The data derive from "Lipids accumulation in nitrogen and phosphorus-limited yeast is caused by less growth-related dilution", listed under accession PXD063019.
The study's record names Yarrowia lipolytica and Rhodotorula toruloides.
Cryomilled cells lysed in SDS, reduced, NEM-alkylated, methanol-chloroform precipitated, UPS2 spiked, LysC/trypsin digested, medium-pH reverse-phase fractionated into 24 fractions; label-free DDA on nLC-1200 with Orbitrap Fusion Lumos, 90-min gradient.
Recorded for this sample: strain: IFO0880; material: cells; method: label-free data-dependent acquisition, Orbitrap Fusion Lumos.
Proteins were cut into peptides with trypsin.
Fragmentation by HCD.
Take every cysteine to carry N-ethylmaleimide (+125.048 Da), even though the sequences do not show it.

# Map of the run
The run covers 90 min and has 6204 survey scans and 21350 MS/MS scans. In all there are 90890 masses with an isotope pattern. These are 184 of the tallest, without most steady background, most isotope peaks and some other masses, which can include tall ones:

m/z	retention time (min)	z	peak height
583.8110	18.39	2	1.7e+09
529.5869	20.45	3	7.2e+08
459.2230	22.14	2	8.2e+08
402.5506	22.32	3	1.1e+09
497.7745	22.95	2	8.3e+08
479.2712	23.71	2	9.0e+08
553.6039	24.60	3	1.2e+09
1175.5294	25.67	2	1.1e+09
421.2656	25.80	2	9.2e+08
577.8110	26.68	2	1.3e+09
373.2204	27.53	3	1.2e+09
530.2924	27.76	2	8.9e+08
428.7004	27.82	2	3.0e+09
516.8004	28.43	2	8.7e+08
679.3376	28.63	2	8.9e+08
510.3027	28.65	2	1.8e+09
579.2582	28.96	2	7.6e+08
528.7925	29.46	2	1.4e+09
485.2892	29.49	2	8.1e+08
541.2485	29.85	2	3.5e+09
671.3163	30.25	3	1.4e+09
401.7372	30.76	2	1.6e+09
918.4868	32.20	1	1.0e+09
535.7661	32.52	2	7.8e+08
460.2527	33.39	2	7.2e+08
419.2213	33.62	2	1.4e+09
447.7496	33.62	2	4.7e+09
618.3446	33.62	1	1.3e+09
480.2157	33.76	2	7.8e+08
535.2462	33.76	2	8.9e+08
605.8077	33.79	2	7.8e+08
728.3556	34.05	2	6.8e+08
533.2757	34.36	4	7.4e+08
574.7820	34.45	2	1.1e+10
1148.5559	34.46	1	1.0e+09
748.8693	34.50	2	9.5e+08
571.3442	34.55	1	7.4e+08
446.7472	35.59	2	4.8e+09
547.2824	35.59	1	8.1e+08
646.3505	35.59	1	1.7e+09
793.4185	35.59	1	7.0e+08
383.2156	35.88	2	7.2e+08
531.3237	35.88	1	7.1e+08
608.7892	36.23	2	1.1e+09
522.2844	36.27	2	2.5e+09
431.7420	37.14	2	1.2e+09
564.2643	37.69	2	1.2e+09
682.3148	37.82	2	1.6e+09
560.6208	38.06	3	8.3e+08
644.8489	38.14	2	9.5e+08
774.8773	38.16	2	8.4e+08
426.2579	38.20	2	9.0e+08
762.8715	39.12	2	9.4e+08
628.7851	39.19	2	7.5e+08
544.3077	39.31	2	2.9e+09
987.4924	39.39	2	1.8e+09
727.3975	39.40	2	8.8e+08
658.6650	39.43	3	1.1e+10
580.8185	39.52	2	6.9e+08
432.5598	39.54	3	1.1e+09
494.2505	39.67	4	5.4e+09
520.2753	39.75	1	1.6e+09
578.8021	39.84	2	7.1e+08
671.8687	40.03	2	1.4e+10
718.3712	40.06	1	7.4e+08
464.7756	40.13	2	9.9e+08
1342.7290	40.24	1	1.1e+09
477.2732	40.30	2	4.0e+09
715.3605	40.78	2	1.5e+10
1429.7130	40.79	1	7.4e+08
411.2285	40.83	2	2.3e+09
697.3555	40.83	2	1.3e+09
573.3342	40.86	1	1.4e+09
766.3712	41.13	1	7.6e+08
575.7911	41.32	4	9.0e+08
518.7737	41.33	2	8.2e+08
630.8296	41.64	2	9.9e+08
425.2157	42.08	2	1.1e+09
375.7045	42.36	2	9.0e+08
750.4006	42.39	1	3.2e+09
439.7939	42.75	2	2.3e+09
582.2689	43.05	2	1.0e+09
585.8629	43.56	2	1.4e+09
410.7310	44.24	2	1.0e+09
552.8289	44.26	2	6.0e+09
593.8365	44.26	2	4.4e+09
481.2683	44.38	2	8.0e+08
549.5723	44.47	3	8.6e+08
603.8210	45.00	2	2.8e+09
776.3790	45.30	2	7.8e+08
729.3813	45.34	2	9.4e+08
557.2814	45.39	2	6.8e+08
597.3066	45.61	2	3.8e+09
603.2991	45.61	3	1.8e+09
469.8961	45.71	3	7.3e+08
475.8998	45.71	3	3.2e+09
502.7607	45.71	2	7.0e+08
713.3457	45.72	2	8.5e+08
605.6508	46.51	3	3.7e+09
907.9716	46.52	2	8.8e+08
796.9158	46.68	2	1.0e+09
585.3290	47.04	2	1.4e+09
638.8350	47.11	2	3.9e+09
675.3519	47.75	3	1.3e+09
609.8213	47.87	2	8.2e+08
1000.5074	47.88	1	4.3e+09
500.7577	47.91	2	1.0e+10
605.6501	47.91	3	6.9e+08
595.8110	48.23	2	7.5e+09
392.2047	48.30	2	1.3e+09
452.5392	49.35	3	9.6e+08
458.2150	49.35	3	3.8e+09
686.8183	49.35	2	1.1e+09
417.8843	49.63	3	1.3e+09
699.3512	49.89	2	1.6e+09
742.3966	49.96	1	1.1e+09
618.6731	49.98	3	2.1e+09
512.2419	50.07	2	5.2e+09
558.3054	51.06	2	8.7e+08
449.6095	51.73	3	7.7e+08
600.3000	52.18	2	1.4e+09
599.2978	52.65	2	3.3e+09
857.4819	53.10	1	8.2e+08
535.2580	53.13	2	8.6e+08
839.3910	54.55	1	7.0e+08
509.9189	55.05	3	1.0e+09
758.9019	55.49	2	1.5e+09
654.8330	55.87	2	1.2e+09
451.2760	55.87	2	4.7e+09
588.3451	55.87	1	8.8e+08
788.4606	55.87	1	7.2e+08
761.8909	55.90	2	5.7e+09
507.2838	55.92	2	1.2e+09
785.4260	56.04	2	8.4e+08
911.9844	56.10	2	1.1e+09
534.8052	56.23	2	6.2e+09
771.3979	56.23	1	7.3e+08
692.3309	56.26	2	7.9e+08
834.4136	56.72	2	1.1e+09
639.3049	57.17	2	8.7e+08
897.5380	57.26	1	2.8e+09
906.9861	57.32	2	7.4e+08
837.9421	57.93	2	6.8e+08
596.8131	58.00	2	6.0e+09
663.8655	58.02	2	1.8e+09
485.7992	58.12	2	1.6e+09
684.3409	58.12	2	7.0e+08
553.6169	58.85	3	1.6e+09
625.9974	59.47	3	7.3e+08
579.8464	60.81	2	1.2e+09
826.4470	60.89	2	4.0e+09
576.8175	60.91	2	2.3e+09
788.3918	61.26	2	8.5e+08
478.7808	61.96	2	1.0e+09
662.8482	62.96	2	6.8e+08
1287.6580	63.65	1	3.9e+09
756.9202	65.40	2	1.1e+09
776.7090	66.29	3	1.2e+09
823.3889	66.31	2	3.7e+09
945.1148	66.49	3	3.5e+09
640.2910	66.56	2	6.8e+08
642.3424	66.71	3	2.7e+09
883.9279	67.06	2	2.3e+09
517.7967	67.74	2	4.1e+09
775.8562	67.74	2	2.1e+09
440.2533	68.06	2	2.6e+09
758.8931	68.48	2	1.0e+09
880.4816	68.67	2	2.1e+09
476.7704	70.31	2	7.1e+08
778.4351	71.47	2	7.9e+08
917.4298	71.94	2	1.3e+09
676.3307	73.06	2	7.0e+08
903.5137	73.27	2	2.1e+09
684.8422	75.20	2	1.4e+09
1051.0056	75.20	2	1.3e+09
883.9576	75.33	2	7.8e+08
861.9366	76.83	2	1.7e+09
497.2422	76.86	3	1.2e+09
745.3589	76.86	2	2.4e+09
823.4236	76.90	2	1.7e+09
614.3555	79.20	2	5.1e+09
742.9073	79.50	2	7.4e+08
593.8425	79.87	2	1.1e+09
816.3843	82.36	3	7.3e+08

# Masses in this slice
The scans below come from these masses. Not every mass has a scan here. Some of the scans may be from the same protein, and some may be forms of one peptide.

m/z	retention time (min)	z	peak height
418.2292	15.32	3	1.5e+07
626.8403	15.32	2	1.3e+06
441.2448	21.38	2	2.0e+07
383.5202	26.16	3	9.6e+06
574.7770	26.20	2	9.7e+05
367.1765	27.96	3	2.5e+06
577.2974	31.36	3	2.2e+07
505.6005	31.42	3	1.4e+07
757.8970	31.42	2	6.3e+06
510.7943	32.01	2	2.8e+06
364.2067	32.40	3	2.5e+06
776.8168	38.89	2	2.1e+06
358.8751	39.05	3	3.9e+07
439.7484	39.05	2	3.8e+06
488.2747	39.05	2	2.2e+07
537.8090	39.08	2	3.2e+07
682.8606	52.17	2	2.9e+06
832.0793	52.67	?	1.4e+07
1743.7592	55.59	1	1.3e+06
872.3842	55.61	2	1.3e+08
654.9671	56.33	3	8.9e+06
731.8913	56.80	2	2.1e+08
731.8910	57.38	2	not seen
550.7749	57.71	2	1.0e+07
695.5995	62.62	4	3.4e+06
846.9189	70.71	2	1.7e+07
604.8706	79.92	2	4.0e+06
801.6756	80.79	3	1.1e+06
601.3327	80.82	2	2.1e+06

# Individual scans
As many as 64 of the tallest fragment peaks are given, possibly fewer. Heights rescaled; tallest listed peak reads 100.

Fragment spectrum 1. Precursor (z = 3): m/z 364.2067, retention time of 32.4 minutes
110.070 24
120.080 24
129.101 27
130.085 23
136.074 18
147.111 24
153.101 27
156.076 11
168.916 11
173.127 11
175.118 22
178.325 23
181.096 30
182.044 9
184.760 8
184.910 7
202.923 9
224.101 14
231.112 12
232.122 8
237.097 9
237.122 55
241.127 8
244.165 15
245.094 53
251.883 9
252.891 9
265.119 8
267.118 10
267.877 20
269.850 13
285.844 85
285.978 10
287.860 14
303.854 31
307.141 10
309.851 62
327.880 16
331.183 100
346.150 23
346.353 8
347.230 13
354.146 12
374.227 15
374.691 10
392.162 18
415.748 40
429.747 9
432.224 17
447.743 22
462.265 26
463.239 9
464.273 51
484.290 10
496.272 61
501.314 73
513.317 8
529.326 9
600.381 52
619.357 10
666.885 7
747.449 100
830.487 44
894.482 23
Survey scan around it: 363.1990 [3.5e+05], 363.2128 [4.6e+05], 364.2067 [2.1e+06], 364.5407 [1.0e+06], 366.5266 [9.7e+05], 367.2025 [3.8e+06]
Top candidate: VPM[+15.9949]FVTRPK
Estimated probability: 0.99
From: Prolyl endopeptidase (AAT19DRAFT_14232, A0A2T0AB22)
Assigned peaks:
Imm-F 120.080
y1-H2O 129.101
y1-NH3 130.085
y1 147.111
y2 244.165
y8 3+ 331.183
y6 2+ 374.227
internal-PM[+15.9949]F 392.162
y7-CH4SO 2+ 415.748
y7 2+ 447.743
y8-CH4SO 2+ 464.273
y4-NH3 484.290
y8 2+ 496.272
y4 501.314
y5 600.381
y6 747.449
y7-CH4SO 830.487
y7 894.482

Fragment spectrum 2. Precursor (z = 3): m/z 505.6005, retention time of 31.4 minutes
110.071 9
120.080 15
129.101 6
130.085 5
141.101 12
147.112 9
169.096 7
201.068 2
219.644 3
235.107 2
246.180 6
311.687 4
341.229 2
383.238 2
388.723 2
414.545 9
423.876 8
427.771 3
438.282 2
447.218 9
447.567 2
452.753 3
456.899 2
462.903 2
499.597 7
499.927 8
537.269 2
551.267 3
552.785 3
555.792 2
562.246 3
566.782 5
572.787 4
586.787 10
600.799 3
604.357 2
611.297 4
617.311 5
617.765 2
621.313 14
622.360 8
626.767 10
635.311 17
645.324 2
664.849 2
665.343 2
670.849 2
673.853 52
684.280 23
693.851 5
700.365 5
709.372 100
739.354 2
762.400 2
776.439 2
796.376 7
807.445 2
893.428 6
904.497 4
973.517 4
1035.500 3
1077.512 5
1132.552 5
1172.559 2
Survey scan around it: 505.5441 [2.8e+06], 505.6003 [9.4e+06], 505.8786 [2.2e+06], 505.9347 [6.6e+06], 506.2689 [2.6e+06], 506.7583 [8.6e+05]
Top candidate: PALRPSPGQCHVK
Estimated probability: 0.99
From: E3 ubiquitin-protein ligase (Rt10032_c08g3629, A0A511KGY4)
Assigned peaks:
Imm-H 110.071
y1-H2O 129.101
y1-NH3 130.085
a2 141.101
y1 147.112
b2 169.096
b4 2+ 219.644
y2 246.180
b6 2+ 311.687
internal-ALR 341.229
y3 383.238
b8 2+ 388.723
b4 438.282
y7 2+ 447.218
b9 2+ 452.753
p-H2O 3+ 499.597
p-NH3 3+ 499.927
b10 2+ 566.782
b6-H2O 604.357
y4 611.297
y10 2+ 617.311
b6 622.360
b11 2+ 635.311
y11-H2O 2+ 664.849
y11-NH3 2+ 665.343
y11 2+ 673.853
y12-H2O 2+ 700.365
y12 2+ 709.372
y5 739.354
b8 776.439
y6 796.376
y7 893.428
b9 904.497
y9 1077.512
b10 1132.552

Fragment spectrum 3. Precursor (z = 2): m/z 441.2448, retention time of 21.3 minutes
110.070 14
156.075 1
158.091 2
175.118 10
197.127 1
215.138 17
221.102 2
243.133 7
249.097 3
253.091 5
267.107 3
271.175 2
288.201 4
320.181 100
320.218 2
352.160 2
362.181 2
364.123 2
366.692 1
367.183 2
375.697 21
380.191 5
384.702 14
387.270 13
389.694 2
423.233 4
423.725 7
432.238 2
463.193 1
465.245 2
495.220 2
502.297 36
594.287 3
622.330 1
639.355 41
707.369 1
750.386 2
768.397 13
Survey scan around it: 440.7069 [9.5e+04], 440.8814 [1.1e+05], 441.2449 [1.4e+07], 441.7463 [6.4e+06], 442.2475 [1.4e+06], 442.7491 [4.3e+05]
Top candidate: LEHDVIR
Estimated probability: 0.99
From: Prolyl endopeptidase (AAT19DRAFT_14232, A0A2T0AB22)
Assigned peaks:
Imm-H 110.070
y1-NH3 158.091
y1 175.118
a2 215.138
b2 243.133
internal-EH-H2O 249.097
internal-HD 253.091
internal-EH 267.107
y2-NH3 271.175
y2 288.201
y5 2+ 320.181
internal-HDV 352.160
b3-H2O 362.181
y6-H2O 2+ 375.697
b3 380.191
y6 2+ 384.702
y3 387.270
p-H2O 2+ 432.238
internal-HDVI 465.245
b4 495.220
y4 502.297
b5 594.287
y5-NH3 622.330
y5 639.355
b6 707.369
y6-H2O 750.386
y6 768.397

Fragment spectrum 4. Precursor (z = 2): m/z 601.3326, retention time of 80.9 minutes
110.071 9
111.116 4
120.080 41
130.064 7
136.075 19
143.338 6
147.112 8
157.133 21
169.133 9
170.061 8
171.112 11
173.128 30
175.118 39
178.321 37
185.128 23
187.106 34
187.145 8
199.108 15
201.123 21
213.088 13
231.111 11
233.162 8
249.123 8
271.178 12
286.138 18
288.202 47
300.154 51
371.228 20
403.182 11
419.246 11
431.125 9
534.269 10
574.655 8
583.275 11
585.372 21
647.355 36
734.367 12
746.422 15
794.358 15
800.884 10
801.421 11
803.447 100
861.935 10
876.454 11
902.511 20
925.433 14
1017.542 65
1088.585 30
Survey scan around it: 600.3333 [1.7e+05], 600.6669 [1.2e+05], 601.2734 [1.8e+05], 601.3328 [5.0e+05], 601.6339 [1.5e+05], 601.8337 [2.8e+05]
Top candidate: IADVGVLDMLR
Estimated probability: 0.99
From: Prolyl endopeptidase (AAT19DRAFT_14232, A0A2T0AB22)
Assigned peaks:
a2 157.133
y1 175.118
b2 185.128
y2-NH3 271.178
internal-ADV 286.138
y2 288.202
b3 300.154
y3 419.246
y4 534.269
y5 647.355
y6 746.422
y7 803.447
y8 902.511
y9 1017.542
y10 1088.585

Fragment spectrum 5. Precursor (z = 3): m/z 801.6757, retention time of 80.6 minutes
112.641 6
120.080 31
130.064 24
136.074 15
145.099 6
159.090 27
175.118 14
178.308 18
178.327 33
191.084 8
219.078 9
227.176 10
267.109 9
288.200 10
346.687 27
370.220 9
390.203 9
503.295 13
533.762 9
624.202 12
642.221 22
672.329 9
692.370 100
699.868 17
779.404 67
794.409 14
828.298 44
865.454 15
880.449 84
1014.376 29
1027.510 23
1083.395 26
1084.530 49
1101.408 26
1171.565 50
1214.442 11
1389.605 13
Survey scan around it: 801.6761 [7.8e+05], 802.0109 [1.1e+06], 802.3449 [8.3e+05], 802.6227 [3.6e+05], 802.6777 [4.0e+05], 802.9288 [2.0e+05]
Top candidate: EHDEMWWSMSGFTSPGTVYR
Estimated probability: 0.99
From: Prolyl endopeptidase (AAT19DRAFT_14232, A0A2T0AB22)
Assigned peaks:
Imm-F 120.080
Imm-Y 136.074
Imm-W 159.090
y1 175.118
internal-SM-CO 191.084
internal-SM 219.078
b2 267.109
y6 2+ 346.687
y7 2+ 390.203
y10-H2O 2+ 533.762
b5-H2O 624.202
b5 642.221
y6 692.370
y7 779.404
b6 828.298
y8 880.449
b7 1014.376
y9 1027.510
b8-H2O 1083.395
y10 1084.530
b8 1101.408
y11 1171.565
b9-H2O 1214.442

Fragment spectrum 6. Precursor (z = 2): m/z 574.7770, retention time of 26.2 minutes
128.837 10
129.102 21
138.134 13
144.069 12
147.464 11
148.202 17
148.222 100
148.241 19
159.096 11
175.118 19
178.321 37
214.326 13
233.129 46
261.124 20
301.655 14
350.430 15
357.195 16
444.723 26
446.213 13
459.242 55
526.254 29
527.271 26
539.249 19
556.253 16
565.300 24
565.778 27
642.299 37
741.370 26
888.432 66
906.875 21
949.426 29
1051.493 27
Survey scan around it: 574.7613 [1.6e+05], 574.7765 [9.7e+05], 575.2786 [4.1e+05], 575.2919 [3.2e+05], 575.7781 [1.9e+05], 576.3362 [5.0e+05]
Top candidate: PYFVDHNTR
Estimated probability: 0.99
From: E3 ubiquitin-protein ligase (Rt10032_c08g3629, A0A511KGY4)
Assigned peaks:
y1 175.118
a2 233.129
b2 261.124
y7 2+ 444.723
y8 2+ 526.254
y4 527.271
p-H2O 2+ 565.778
y5 642.299
y6 741.370
y7 888.432
y8 1051.493

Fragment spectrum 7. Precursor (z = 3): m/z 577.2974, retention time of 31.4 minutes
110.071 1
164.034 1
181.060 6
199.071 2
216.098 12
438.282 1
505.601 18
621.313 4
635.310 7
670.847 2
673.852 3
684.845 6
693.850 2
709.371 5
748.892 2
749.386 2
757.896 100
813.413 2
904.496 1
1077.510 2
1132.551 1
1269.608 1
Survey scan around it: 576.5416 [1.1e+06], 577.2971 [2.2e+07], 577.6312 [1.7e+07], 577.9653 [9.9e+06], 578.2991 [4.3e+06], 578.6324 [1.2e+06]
Compared with scan 2, this peptide measures about 215.09 Da heavier. Recurring here: scan 2's y9, y11 2+ and y12 2+.
Top candidate: SQPALRPSPGQCHVK
Estimated probability: 0.90
From: E3 ubiquitin-protein ligase (Rt10032_c08g3629, A0A511KGY4)
Assigned peaks:
Imm-H 110.071
b2-NH3 199.071
b2 216.098
internal-PALR 438.282
y13 3+ 505.601
y11 2+ 673.852
y12 2+ 709.371
y13-H2O 2+ 748.892
y13-NH3 2+ 749.386
y13 2+ 757.896
y14-NH3 2+ 813.413
y9 1077.510

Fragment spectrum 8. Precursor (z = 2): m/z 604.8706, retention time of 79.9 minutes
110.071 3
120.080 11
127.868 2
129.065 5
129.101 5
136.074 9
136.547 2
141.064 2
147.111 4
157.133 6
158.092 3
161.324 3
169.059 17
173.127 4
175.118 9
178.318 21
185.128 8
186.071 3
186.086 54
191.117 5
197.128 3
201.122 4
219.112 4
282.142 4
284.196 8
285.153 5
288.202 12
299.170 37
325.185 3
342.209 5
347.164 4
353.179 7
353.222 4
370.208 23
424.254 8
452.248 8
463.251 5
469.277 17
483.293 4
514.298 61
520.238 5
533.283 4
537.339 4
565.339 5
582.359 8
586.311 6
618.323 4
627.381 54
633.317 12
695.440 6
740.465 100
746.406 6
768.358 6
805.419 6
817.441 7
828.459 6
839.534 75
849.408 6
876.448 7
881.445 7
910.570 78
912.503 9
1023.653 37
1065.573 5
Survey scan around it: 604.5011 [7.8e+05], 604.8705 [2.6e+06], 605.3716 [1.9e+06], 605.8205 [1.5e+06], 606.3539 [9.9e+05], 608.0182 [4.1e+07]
Top candidate: no reliable match

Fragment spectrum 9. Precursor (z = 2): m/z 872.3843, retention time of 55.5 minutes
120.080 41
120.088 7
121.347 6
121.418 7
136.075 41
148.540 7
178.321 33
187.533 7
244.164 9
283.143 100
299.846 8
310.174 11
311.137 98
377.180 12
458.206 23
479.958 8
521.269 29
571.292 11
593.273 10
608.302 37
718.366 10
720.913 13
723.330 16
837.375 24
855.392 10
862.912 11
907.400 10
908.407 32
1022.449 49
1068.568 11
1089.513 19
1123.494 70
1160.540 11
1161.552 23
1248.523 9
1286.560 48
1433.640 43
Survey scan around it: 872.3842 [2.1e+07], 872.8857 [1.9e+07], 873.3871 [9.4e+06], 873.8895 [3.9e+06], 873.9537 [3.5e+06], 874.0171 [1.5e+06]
Top candidate: FYFYTNANDSPNYK
Estimated probability: 0.99
From: Prolyl endopeptidase (AAT19DRAFT_14232, A0A2T0AB22)
Assigned peaks:
Imm-F 120.080
Imm-Y 136.075
a2 283.143
y2 310.174
b2 311.137
b3 458.206
y4 521.269
y5 608.302
y6 723.330
y7 837.375
b7 907.400
y8 908.407
y9 1022.449
y10 1123.494
y11 1286.560
y12 1433.640

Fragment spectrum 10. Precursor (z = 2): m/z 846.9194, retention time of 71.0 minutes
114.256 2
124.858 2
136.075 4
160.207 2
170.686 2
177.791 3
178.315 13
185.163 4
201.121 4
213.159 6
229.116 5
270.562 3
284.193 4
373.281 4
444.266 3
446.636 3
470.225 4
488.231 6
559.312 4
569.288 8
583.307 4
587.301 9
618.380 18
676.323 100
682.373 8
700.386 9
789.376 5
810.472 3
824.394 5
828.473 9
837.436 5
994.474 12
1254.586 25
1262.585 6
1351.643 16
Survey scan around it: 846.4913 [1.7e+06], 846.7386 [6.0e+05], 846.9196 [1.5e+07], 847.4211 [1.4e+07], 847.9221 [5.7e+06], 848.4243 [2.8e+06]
Top candidate: LDLPPYPDYETLEK
Estimated probability: 0.80
From: E3 ubiquitin-protein ligase (Rt10032_c08g3629, A0A511KGY4), if the peptide is right
Assigned peaks:
Imm-Y 136.075
a2 201.121
b2 229.116
y11 2+ 676.323
y8 994.474
y10 1254.586
y11 1351.643

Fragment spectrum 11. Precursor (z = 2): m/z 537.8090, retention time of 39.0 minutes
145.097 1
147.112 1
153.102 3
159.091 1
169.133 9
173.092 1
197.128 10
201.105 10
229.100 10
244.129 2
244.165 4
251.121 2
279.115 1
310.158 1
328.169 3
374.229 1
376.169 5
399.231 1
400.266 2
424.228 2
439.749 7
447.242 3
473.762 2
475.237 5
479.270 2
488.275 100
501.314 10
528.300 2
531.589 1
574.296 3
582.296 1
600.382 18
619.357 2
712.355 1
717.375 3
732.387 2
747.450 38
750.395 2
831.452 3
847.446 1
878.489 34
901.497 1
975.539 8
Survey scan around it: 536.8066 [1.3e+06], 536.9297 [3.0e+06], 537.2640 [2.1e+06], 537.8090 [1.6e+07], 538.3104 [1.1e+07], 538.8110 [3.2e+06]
Against scan 1, this peptide measures about 15.99 Da lighter. The peaks in common include that scan's y1, y2, y4, y5, y6 and y6 2+. Moved by the same mass, divided by the ion's charge: that scan's y7 to 878.489, y7 2+ to 439.749, y8 2+ to 488.275.
Top candidate: VPMFVTRPK
Estimated probability: 0.99
From: Prolyl endopeptidase (AAT19DRAFT_14232, A0A2T0AB22)
Assigned peaks:
y1 147.112
a2 169.133
b2 197.128
internal-PM-CO 201.105
internal-PM 229.100
y2 244.165
internal-MF-CO 251.121
internal-MF 279.115
b3-H2O 310.158
b3 328.169
y6 2+ 374.229
internal-PMF 376.169
y3 400.266
y7 2+ 439.749
a4 447.242
b4 475.237
y8-H2O 2+ 479.270
y8 2+ 488.275
y4 501.314
y5 600.382
internal-PMFVTR 732.387
y6 747.450
b7 831.452
y7 878.489
y8 975.539

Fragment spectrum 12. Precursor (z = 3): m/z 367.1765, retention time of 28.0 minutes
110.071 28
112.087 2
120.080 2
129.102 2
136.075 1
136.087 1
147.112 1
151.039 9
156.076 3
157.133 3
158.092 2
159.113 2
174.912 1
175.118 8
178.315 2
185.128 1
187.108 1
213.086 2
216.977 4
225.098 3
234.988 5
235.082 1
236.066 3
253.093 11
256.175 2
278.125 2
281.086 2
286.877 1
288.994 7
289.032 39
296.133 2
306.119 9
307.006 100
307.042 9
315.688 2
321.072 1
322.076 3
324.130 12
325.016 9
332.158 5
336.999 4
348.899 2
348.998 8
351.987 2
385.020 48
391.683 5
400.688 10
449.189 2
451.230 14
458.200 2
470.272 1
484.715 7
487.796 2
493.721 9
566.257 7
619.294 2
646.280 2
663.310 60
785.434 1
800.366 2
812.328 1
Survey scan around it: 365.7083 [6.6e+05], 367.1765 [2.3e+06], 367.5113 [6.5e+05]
Top candidate: LADHPDFER
Estimated probability: 0.99
From: Large ribosomal subunit protein uL10 (FGENESH: predicted gene_2.252, A0A0K3C9A2)
Assigned peaks:
Imm-H 110.071
Imm-R-NH3 112.087
Imm-F 120.080
a2 157.133
y1-NH3 158.092
y1 175.118
b2 185.128
internal-ADH 324.130
y5 2+ 332.158
y6-H2O 2+ 391.683
y6 2+ 400.688
y3 451.230
y7 2+ 458.200
y8-H2O 2+ 484.715
y8 2+ 493.721
y4 566.257
y5-NH3 646.280
y5 663.310
y6 800.366

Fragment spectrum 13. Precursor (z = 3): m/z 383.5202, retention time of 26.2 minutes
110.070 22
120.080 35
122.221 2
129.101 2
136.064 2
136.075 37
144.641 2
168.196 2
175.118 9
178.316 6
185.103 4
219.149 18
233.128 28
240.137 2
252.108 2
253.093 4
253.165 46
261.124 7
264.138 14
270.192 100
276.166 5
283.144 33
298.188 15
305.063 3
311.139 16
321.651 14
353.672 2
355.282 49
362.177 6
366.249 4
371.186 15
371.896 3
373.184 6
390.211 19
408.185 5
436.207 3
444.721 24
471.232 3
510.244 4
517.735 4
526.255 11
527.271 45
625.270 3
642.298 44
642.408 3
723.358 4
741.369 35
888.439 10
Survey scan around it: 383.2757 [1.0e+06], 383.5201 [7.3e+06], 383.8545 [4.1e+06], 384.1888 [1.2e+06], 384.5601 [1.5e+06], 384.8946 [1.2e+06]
The same neutral mass as scan 6, at another charge and at about the same time. Recurring here: that scan's b2, y1, y4, y5, y6, y7, y7 2+ and y8 2+.
Top candidate: PYFVDHNTR
Estimated probability: 0.99
From: E3 ubiquitin-protein ligase (Rt10032_c08g3629, A0A511KGY4)
Assigned peaks:
Imm-H 110.070
Imm-F 120.080
Imm-Y 136.075
y1 175.118
a2 233.128
internal-HN 252.108
internal-DH 253.093
b2 261.124
y4 2+ 264.138
y2 276.166
internal-YF-CO 283.144
internal-YF 311.139
y5 2+ 321.651
y6-H2O 2+ 362.177
y6 2+ 371.186
y3-NH3 373.184
y3 390.211
b3 408.185
y7-NH3 2+ 436.207
y7 2+ 444.721
y4-NH3 510.244
y8-NH3 2+ 517.735
y8 2+ 526.255
y4 527.271
y5-NH3 625.270
y5 642.298
y6-H2O 723.358
y6 741.369
y7 888.439

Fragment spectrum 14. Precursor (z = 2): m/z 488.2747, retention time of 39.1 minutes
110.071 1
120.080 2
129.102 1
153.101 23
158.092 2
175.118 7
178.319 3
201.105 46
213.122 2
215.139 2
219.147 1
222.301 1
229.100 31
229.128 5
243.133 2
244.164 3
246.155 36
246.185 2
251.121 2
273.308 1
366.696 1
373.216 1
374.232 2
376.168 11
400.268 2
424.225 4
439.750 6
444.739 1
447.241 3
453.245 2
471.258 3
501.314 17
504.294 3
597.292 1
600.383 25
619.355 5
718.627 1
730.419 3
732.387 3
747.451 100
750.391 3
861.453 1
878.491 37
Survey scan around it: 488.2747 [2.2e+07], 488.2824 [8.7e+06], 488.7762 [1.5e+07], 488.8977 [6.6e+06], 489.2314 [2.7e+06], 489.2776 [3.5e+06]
Relative to scan 11, the neutral mass is about 99.07 Da lighter. Shared peaks include scan 11's y2, y3, y4, y5, y6, y6 2+, y7 and y7 2+. Shifted by that mass: that scan's b3 to 229.100 (b2 here), b4 to 376.168 (b3 here), b7 to 732.387 (b6 here).
Top candidate: PMFVTRPK
Estimated probability: 0.99
From: Prolyl endopeptidase (AAT19DRAFT_14232, A0A2T0AB22)
Assigned peaks:
Imm-F 120.080
y1-H2O 129.102
a2 201.105
b2 229.100
y2 244.164
b6 2+ 366.696
y6 2+ 374.232
b3 376.168
y3 400.268
y7 2+ 439.750
y4 501.314
internal-FVTR 504.294
y5 600.383
y6-NH3 730.419
b6 732.387
y6 747.451
y7 878.491

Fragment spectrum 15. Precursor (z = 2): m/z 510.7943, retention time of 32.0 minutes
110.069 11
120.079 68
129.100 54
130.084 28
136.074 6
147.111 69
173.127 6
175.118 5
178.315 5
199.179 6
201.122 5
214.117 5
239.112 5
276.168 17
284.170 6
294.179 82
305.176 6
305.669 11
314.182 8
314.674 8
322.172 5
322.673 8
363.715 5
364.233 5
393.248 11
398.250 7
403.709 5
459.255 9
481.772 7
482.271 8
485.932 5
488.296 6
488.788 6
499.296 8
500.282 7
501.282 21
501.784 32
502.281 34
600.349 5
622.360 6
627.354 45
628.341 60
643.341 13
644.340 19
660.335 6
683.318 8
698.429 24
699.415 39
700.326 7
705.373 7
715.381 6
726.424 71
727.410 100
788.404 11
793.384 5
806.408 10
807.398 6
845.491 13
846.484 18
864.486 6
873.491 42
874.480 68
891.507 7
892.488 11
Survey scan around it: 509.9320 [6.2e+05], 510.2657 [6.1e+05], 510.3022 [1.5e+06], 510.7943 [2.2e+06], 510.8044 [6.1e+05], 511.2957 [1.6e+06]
Top candidate: RLQ[+0.9840]TQVFK
Estimated probability: 0.65
Next best: RLQTQ[+0.9840]VFK 0.30
From: 40S ribosomal protein S9 (AAT19DRAFT_10737, A0A2S9ZZM3)
Assigned peaks for the leading candidate:
Imm-F 120.079
y1-NH3 130.084
y1 147.111
y2-H2O 276.168
y2 294.179
b5-H2O 2+ 305.669
b5 2+ 314.674
y3 393.248
b4-H2O 482.271
b4 500.282
p-H2O 2+ 501.784
p-NH3 2+ 502.281
a5 600.349
y5 622.360
b5 628.341
a6 699.415
b6 727.410
y7-H2O 846.484
y7 864.486
b7 874.480

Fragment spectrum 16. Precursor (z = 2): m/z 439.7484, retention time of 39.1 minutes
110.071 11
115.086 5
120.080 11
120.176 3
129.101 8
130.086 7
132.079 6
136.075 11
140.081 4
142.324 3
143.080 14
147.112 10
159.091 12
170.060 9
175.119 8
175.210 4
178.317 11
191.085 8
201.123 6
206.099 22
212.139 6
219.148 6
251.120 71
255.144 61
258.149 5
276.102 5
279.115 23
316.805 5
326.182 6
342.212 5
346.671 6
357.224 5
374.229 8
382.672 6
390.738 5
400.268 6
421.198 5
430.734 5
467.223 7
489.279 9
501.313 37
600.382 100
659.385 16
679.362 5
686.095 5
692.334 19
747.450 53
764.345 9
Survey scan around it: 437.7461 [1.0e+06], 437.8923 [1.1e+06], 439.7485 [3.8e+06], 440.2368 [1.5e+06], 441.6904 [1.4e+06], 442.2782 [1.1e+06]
Against scan 14, the neutral mass is about 97.05 Da lighter. The two peak together, so the shorter may have broken off the longer in the ion source. Shared peaks include that scan's y3, y4, y5, y6 and y6 2+. Shifted by that mass: scan 14's b3 to 279.115 (b2 here), y2 to 147.112 (y1 here).
Top candidate: MFVTRPK
Estimated probability: 0.98
From: Prolyl endopeptidase (AAT19DRAFT_14232, A0A2T0AB22)
Assigned peaks:
Imm-F 120.080
y1-H2O 129.101
y1-NH3 130.086
y1 147.112
internal-VT 201.123
a2 251.120
b2 279.115
internal-VTR 357.224
y6 2+ 374.229
y3 400.268
y4 501.313
y5 600.382
y6 747.450

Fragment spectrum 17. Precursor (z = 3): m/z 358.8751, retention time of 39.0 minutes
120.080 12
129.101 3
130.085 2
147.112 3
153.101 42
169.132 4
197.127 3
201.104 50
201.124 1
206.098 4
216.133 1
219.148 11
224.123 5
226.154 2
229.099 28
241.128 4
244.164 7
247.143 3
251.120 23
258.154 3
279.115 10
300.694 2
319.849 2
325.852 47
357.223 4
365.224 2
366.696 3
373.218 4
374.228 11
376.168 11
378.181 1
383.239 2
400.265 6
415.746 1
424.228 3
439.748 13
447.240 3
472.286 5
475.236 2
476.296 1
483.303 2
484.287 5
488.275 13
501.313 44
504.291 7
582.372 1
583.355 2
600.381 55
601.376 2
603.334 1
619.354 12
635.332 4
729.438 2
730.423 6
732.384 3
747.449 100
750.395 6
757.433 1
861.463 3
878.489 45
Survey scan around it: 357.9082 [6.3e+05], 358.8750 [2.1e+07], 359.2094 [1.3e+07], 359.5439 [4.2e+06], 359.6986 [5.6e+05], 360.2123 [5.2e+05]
Same neutral mass as scan 11, at another charge and at about the same time. The peaks in common include that scan's y3, y4, y5, y6, y6 2+, y7, y7 2+ and y8 2+.
Top candidate: VPMFVTRPK
Estimated probability: 0.99
From: Prolyl endopeptidase (AAT19DRAFT_14232, A0A2T0AB22)
Assigned peaks:
Imm-F 120.080
y1-H2O 129.101
y1-NH3 130.085
y1 147.112
a2 169.132
b2 197.127
internal-PM-CO 201.104
internal-VT 201.124
internal-FV-CO 219.148
y2-H2O 226.154
internal-PM 229.099
y2 244.164
internal-FV 247.143
internal-MF-CO 251.120
internal-TR 258.154
internal-MF 279.115
y5 2+ 300.694
y8 3+ 325.852
internal-VTR 357.223
y6-H2O 2+ 365.224
y6 2+ 374.228
internal-PMF 376.168
internal-MFV 378.181
y3-NH3 383.239
y3 400.265
y7 2+ 439.748
a4 447.240
b4 475.236
y4-H2O 483.303
y4-NH3 484.287
y8 2+ 488.275
y4 501.313
internal-FVTR 504.291
y5-H2O 582.372
y5-NH3 583.355
y5 600.381
y6-H2O 729.438
y6-NH3 730.423
internal-PMFVTR 732.384
y6 747.449
y7-NH3 861.463
y7 878.489

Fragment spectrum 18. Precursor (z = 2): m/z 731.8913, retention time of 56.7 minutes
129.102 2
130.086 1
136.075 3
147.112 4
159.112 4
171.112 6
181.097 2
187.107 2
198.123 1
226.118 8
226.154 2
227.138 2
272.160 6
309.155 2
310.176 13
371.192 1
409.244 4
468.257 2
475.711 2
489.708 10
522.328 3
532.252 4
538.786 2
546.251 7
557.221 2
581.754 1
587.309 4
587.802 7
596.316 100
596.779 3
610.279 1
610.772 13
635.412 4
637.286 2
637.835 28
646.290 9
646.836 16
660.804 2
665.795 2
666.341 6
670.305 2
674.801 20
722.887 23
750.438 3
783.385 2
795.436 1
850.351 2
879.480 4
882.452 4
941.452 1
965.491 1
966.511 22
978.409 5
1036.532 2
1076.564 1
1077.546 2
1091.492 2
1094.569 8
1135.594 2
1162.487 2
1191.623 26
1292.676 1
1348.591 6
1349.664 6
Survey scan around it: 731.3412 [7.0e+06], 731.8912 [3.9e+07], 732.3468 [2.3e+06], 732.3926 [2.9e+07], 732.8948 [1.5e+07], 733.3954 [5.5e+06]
Top candidate: IGTPQSEDILVYK
Estimated probability: 0.99
From: Prolyl endopeptidase (AAT19DRAFT_14232, A0A2T0AB22)
Assigned peaks:
y1-H2O 129.102
y1-NH3 130.086
Imm-Y 136.075
y1 147.112
b2 171.112
internal-PQ-CO 198.123
internal-PQ 226.118
b3 272.160
y2 310.176
y3 409.244
y4 522.328
y9-H2O 2+ 538.786
internal-PQSED 557.221
y10-H2O 2+ 587.309
y10-NH3 2+ 587.802
y10 2+ 596.316
y5 635.412
y11-H2O 2+ 637.835
y11 2+ 646.836
y12-H2O 2+ 666.341
internal-PQSEDI 670.305
p-H2O 2+ 722.887
y6 750.438
y7 879.480
b9 941.452
y8 966.511
b10-H2O 1036.532
y9-H2O 1076.564
y9-NH3 1077.546
y9 1094.569
b11-H2O 1135.594
y10 1191.623
y11 1292.676

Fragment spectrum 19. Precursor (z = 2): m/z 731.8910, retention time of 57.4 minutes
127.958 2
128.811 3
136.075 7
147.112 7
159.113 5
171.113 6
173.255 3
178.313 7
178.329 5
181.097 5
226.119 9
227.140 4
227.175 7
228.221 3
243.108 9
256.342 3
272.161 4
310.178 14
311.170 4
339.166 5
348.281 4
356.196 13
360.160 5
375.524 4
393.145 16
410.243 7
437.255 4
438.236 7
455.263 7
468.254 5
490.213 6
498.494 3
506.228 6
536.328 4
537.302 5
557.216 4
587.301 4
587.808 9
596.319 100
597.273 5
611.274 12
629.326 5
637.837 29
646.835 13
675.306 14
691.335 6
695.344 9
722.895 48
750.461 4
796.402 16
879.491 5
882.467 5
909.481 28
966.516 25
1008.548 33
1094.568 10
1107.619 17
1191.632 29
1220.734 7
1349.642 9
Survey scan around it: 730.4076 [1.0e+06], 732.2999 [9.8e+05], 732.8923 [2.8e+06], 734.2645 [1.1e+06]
The same precursor as scan 18. The peaks in common include that scan's y1, y2, y7, y8, y9, y10, y10 2+ and y11 2+.
Top candidate: IGTPQSEDILVYK
Estimated probability: 0.99
From: Prolyl endopeptidase (AAT19DRAFT_14232, A0A2T0AB22)
Assigned peaks:
Imm-Y 136.075
y1 147.112
b2 171.113
internal-PQ 226.119
internal-IL 227.175
b3 272.161
y2 310.178
y10-H2O 2+ 587.301
y10-NH3 2+ 587.808
y10 2+ 596.319
y11-H2O 2+ 637.837
y11 2+ 646.835
b7-H2O 695.344
p-H2O 2+ 722.895
y7 879.491
y8 966.516
y9 1094.568
y10 1191.632

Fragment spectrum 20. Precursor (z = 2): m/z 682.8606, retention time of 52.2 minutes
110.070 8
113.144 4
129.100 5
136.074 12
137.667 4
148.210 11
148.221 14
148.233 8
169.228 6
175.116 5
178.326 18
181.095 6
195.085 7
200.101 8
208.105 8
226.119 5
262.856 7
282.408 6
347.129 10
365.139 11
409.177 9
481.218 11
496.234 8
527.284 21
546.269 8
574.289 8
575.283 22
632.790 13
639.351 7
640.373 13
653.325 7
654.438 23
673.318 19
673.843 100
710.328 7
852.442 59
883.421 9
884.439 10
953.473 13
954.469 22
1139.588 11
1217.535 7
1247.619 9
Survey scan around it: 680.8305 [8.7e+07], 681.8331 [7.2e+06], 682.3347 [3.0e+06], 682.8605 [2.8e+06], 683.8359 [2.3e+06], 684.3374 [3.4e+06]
Top candidate: QPSSLPDIPSPAR
Estimated probability: 0.90
From: Uncharacterized protein (FGENESH: predicted gene_5.391, A0A0K3CEL2)
Assigned peaks:
y1 175.116
b2-H2O 208.105
b2 226.119
b5-NH3 496.234
y5 527.284
y6 640.373
p-H2O 2+ 673.843
y8 852.442
y11 1139.588

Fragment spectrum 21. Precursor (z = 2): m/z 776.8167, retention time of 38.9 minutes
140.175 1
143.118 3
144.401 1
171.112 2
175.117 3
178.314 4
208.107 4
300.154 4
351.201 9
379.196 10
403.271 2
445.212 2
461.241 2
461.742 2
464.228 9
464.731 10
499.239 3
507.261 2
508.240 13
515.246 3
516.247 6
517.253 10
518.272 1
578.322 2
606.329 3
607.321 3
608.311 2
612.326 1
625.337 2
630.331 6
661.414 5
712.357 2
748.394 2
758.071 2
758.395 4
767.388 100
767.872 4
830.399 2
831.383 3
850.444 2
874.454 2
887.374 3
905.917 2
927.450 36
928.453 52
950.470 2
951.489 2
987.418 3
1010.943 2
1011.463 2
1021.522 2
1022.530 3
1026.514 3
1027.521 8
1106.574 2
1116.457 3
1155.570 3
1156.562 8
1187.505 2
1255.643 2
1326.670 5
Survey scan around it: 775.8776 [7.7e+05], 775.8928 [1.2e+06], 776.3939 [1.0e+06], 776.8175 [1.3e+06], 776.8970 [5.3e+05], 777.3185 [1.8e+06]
Top candidate: none found

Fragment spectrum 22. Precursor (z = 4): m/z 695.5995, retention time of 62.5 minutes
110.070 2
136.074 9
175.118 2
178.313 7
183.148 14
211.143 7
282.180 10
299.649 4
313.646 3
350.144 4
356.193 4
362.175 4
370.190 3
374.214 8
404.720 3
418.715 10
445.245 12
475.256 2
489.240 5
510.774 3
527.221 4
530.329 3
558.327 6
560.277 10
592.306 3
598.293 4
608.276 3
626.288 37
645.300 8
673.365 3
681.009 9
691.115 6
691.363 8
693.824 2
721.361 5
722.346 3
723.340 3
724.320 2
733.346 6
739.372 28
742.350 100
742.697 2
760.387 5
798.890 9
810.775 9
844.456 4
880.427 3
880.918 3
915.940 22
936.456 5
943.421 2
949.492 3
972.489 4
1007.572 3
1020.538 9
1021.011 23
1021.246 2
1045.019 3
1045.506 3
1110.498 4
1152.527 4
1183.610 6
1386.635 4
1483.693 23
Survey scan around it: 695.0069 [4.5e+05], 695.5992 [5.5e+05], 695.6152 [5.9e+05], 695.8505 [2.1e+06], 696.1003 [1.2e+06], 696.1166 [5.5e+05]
Top candidate: SSHTNVIPIAYIPPHSSSMSIADAQR
Estimated probability: 0.99
From: Proteophosphoglycan ppg4 (FGENESH: predicted gene_6.371, A0A0K3CF56)
Assigned peaks:
Imm-H 110.070
Imm-Y 136.074
y1 175.118
internal-IP-CO 183.148
internal-IP 211.143
internal-PIA 282.180
b6 2+ 313.646
b7 2+ 370.190
y3 374.214
b8 2+ 418.715
internal-PIAY 445.245
b9 2+ 475.256
y4 489.240
b10 2+ 510.774
b5 527.221
internal-PIAYI 558.327
y5 560.277
b11 2+ 592.306
a6 598.293
b6-H2O 608.276
b6 626.288
y12 2+ 645.300
y6 673.365
y19 3+ 681.009
y13 2+ 693.824
b7-H2O 721.361
b7-NH3 722.346
y14-H2O 2+ 733.346
b7 739.372
y14 2+ 742.350
y7 760.387
y15 2+ 798.890
y16 2+ 880.427
y17 2+ 915.940
b18-NH3 2+ 936.456
y18 2+ 972.489
b10 1020.538
y19 2+ 1021.011
b20-H2O 2+ 1045.019
b20-NH3 2+ 1045.506
y11 1152.527
b11 1183.610
y13 1386.635
y14 1483.693

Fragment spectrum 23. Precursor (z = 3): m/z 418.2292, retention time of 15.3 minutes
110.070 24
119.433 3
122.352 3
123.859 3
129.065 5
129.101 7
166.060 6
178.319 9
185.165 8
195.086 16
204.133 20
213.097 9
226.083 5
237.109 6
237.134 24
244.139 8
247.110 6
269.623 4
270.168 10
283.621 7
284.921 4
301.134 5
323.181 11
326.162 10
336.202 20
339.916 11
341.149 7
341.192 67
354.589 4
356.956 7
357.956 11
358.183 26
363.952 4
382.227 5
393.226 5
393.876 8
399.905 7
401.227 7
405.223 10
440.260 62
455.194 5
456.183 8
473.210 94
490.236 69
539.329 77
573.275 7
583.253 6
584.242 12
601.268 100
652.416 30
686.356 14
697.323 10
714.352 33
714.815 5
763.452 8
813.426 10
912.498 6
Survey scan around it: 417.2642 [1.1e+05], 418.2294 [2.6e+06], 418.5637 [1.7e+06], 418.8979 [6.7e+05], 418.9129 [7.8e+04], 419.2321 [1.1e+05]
Top candidate: RSNDQLVVHGK
Estimated probability: 0.99
From: E3 ubiquitin-protein ligase (Rt10032_c08g3629, A0A511KGY4)
Assigned peaks:
Imm-H 110.070
y1-H2O 129.101
internal-HG 195.086
y2 204.133
b4 2+ 237.109
internal-VH 237.134
b2 244.139
y5 2+ 270.168
b5 2+ 301.134
y3-H2O 323.181
internal-VVH 336.202
y3 341.192
b3 358.183
y7-NH3 2+ 382.227
internal-VVHG 393.226
y4 440.260
b4-H2O 455.194
b4-NH3 456.183
b4 473.210
y5 539.329
a5 573.275
b5-H2O 583.253
b5-NH3 584.242
b5 601.268
y6 652.416
a6 686.356
b6-NH3 697.323
b6 714.352
y7-NH3 763.452
b7 813.426
b8 912.498

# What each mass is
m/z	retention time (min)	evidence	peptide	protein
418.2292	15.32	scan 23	RSNDQLVVHGK	E3 ubiquitin-protein ligase (A0A511KGY4)
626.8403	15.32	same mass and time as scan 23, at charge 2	RSNDQLVVHGK	E3 ubiquitin-protein ligase (A0A511KGY4)
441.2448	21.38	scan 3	LEHDVIR	Prolyl endopeptidase (A0A2T0AB22)
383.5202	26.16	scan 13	PYFVDHNTR	E3 ubiquitin-protein ligase (A0A511KGY4)
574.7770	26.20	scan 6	PYFVDHNTR	E3 ubiquitin-protein ligase (A0A511KGY4)
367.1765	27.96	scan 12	LADHPDFER	Large ribosomal subunit protein uL10 (A0A0K3C9A2)
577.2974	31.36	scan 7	SQPALRPSPGQCHVK	E3 ubiquitin-protein ligase (A0A511KGY4)
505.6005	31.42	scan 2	PALRPSPGQCHVK	E3 ubiquitin-protein ligase (A0A511KGY4)
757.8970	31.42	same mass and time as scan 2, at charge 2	PALRPSPGQCHVK	E3 ubiquitin-protein ligase (A0A511KGY4)
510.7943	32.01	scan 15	RLQ[+0.9840]TQVFK (site uncertain)	40S ribosomal protein S9 (A0A2S9ZZM3)
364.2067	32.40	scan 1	VPM[+15.9949]FVTRPK	Prolyl endopeptidase (A0A2T0AB22)
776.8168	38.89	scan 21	unlabelled	-
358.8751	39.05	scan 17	VPMFVTRPK	Prolyl endopeptidase (A0A2T0AB22)
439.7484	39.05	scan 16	MFVTRPK	Prolyl endopeptidase (A0A2T0AB22)
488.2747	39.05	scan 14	PMFVTRPK	Prolyl endopeptidase (A0A2T0AB22)
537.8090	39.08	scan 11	VPMFVTRPK	Prolyl endopeptidase (A0A2T0AB22)
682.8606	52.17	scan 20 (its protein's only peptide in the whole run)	QPSSLPDIPSPAR	Uncharacterized protein (A0A0K3CEL2) (rests on one peptide)
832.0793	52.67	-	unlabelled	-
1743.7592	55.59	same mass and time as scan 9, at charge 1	FYFYTNANDSPNYK	Prolyl endopeptidase (A0A2T0AB22)
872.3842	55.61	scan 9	FYFYTNANDSPNYK	Prolyl endopeptidase (A0A2T0AB22)
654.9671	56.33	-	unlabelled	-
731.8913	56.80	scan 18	IGTPQSEDILVYK	Prolyl endopeptidase (A0A2T0AB22)
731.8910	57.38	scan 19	IGTPQSEDILVYK	Prolyl endopeptidase (A0A2T0AB22)
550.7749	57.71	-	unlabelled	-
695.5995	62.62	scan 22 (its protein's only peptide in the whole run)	SSHTNVIPIAYIPPHSSSMSIADAQR	Proteophosphoglycan ppg4 (A0A0K3CF56) (rests on one peptide)
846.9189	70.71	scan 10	LDLPPYPDYETLEK (uncertain)	E3 ubiquitin-protein ligase (A0A511KGY4), if the peptide is right
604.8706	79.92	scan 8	unlabelled	-
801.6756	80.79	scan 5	EHDEMWWSMSGFTSPGTVYR	Prolyl endopeptidase (A0A2T0AB22)
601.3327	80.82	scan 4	IADVGVLDMLR	Prolyl endopeptidase (A0A2T0AB22)

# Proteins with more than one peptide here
- Scans 1, 3, 4, 5, 9, 11, 14, 16, 17, 18 and 19: 8 peptides of Prolyl endopeptidase (AAT19DRAFT_14232, A0A2T0AB22). These scans cover residues 242-248, 300-312, 385-398, 476-495, 542-550 and 667-677 of its 796 residues.
- Scans 2, 6, 7, 13 and 23: 4 peptides of E3 ubiquitin-protein ligase (Rt10032_c08g3629, A0A511KGY4). These scans cover residues 121-131, 357-365 and 456-470 of its 827 residues. Scan 10 may belong here too.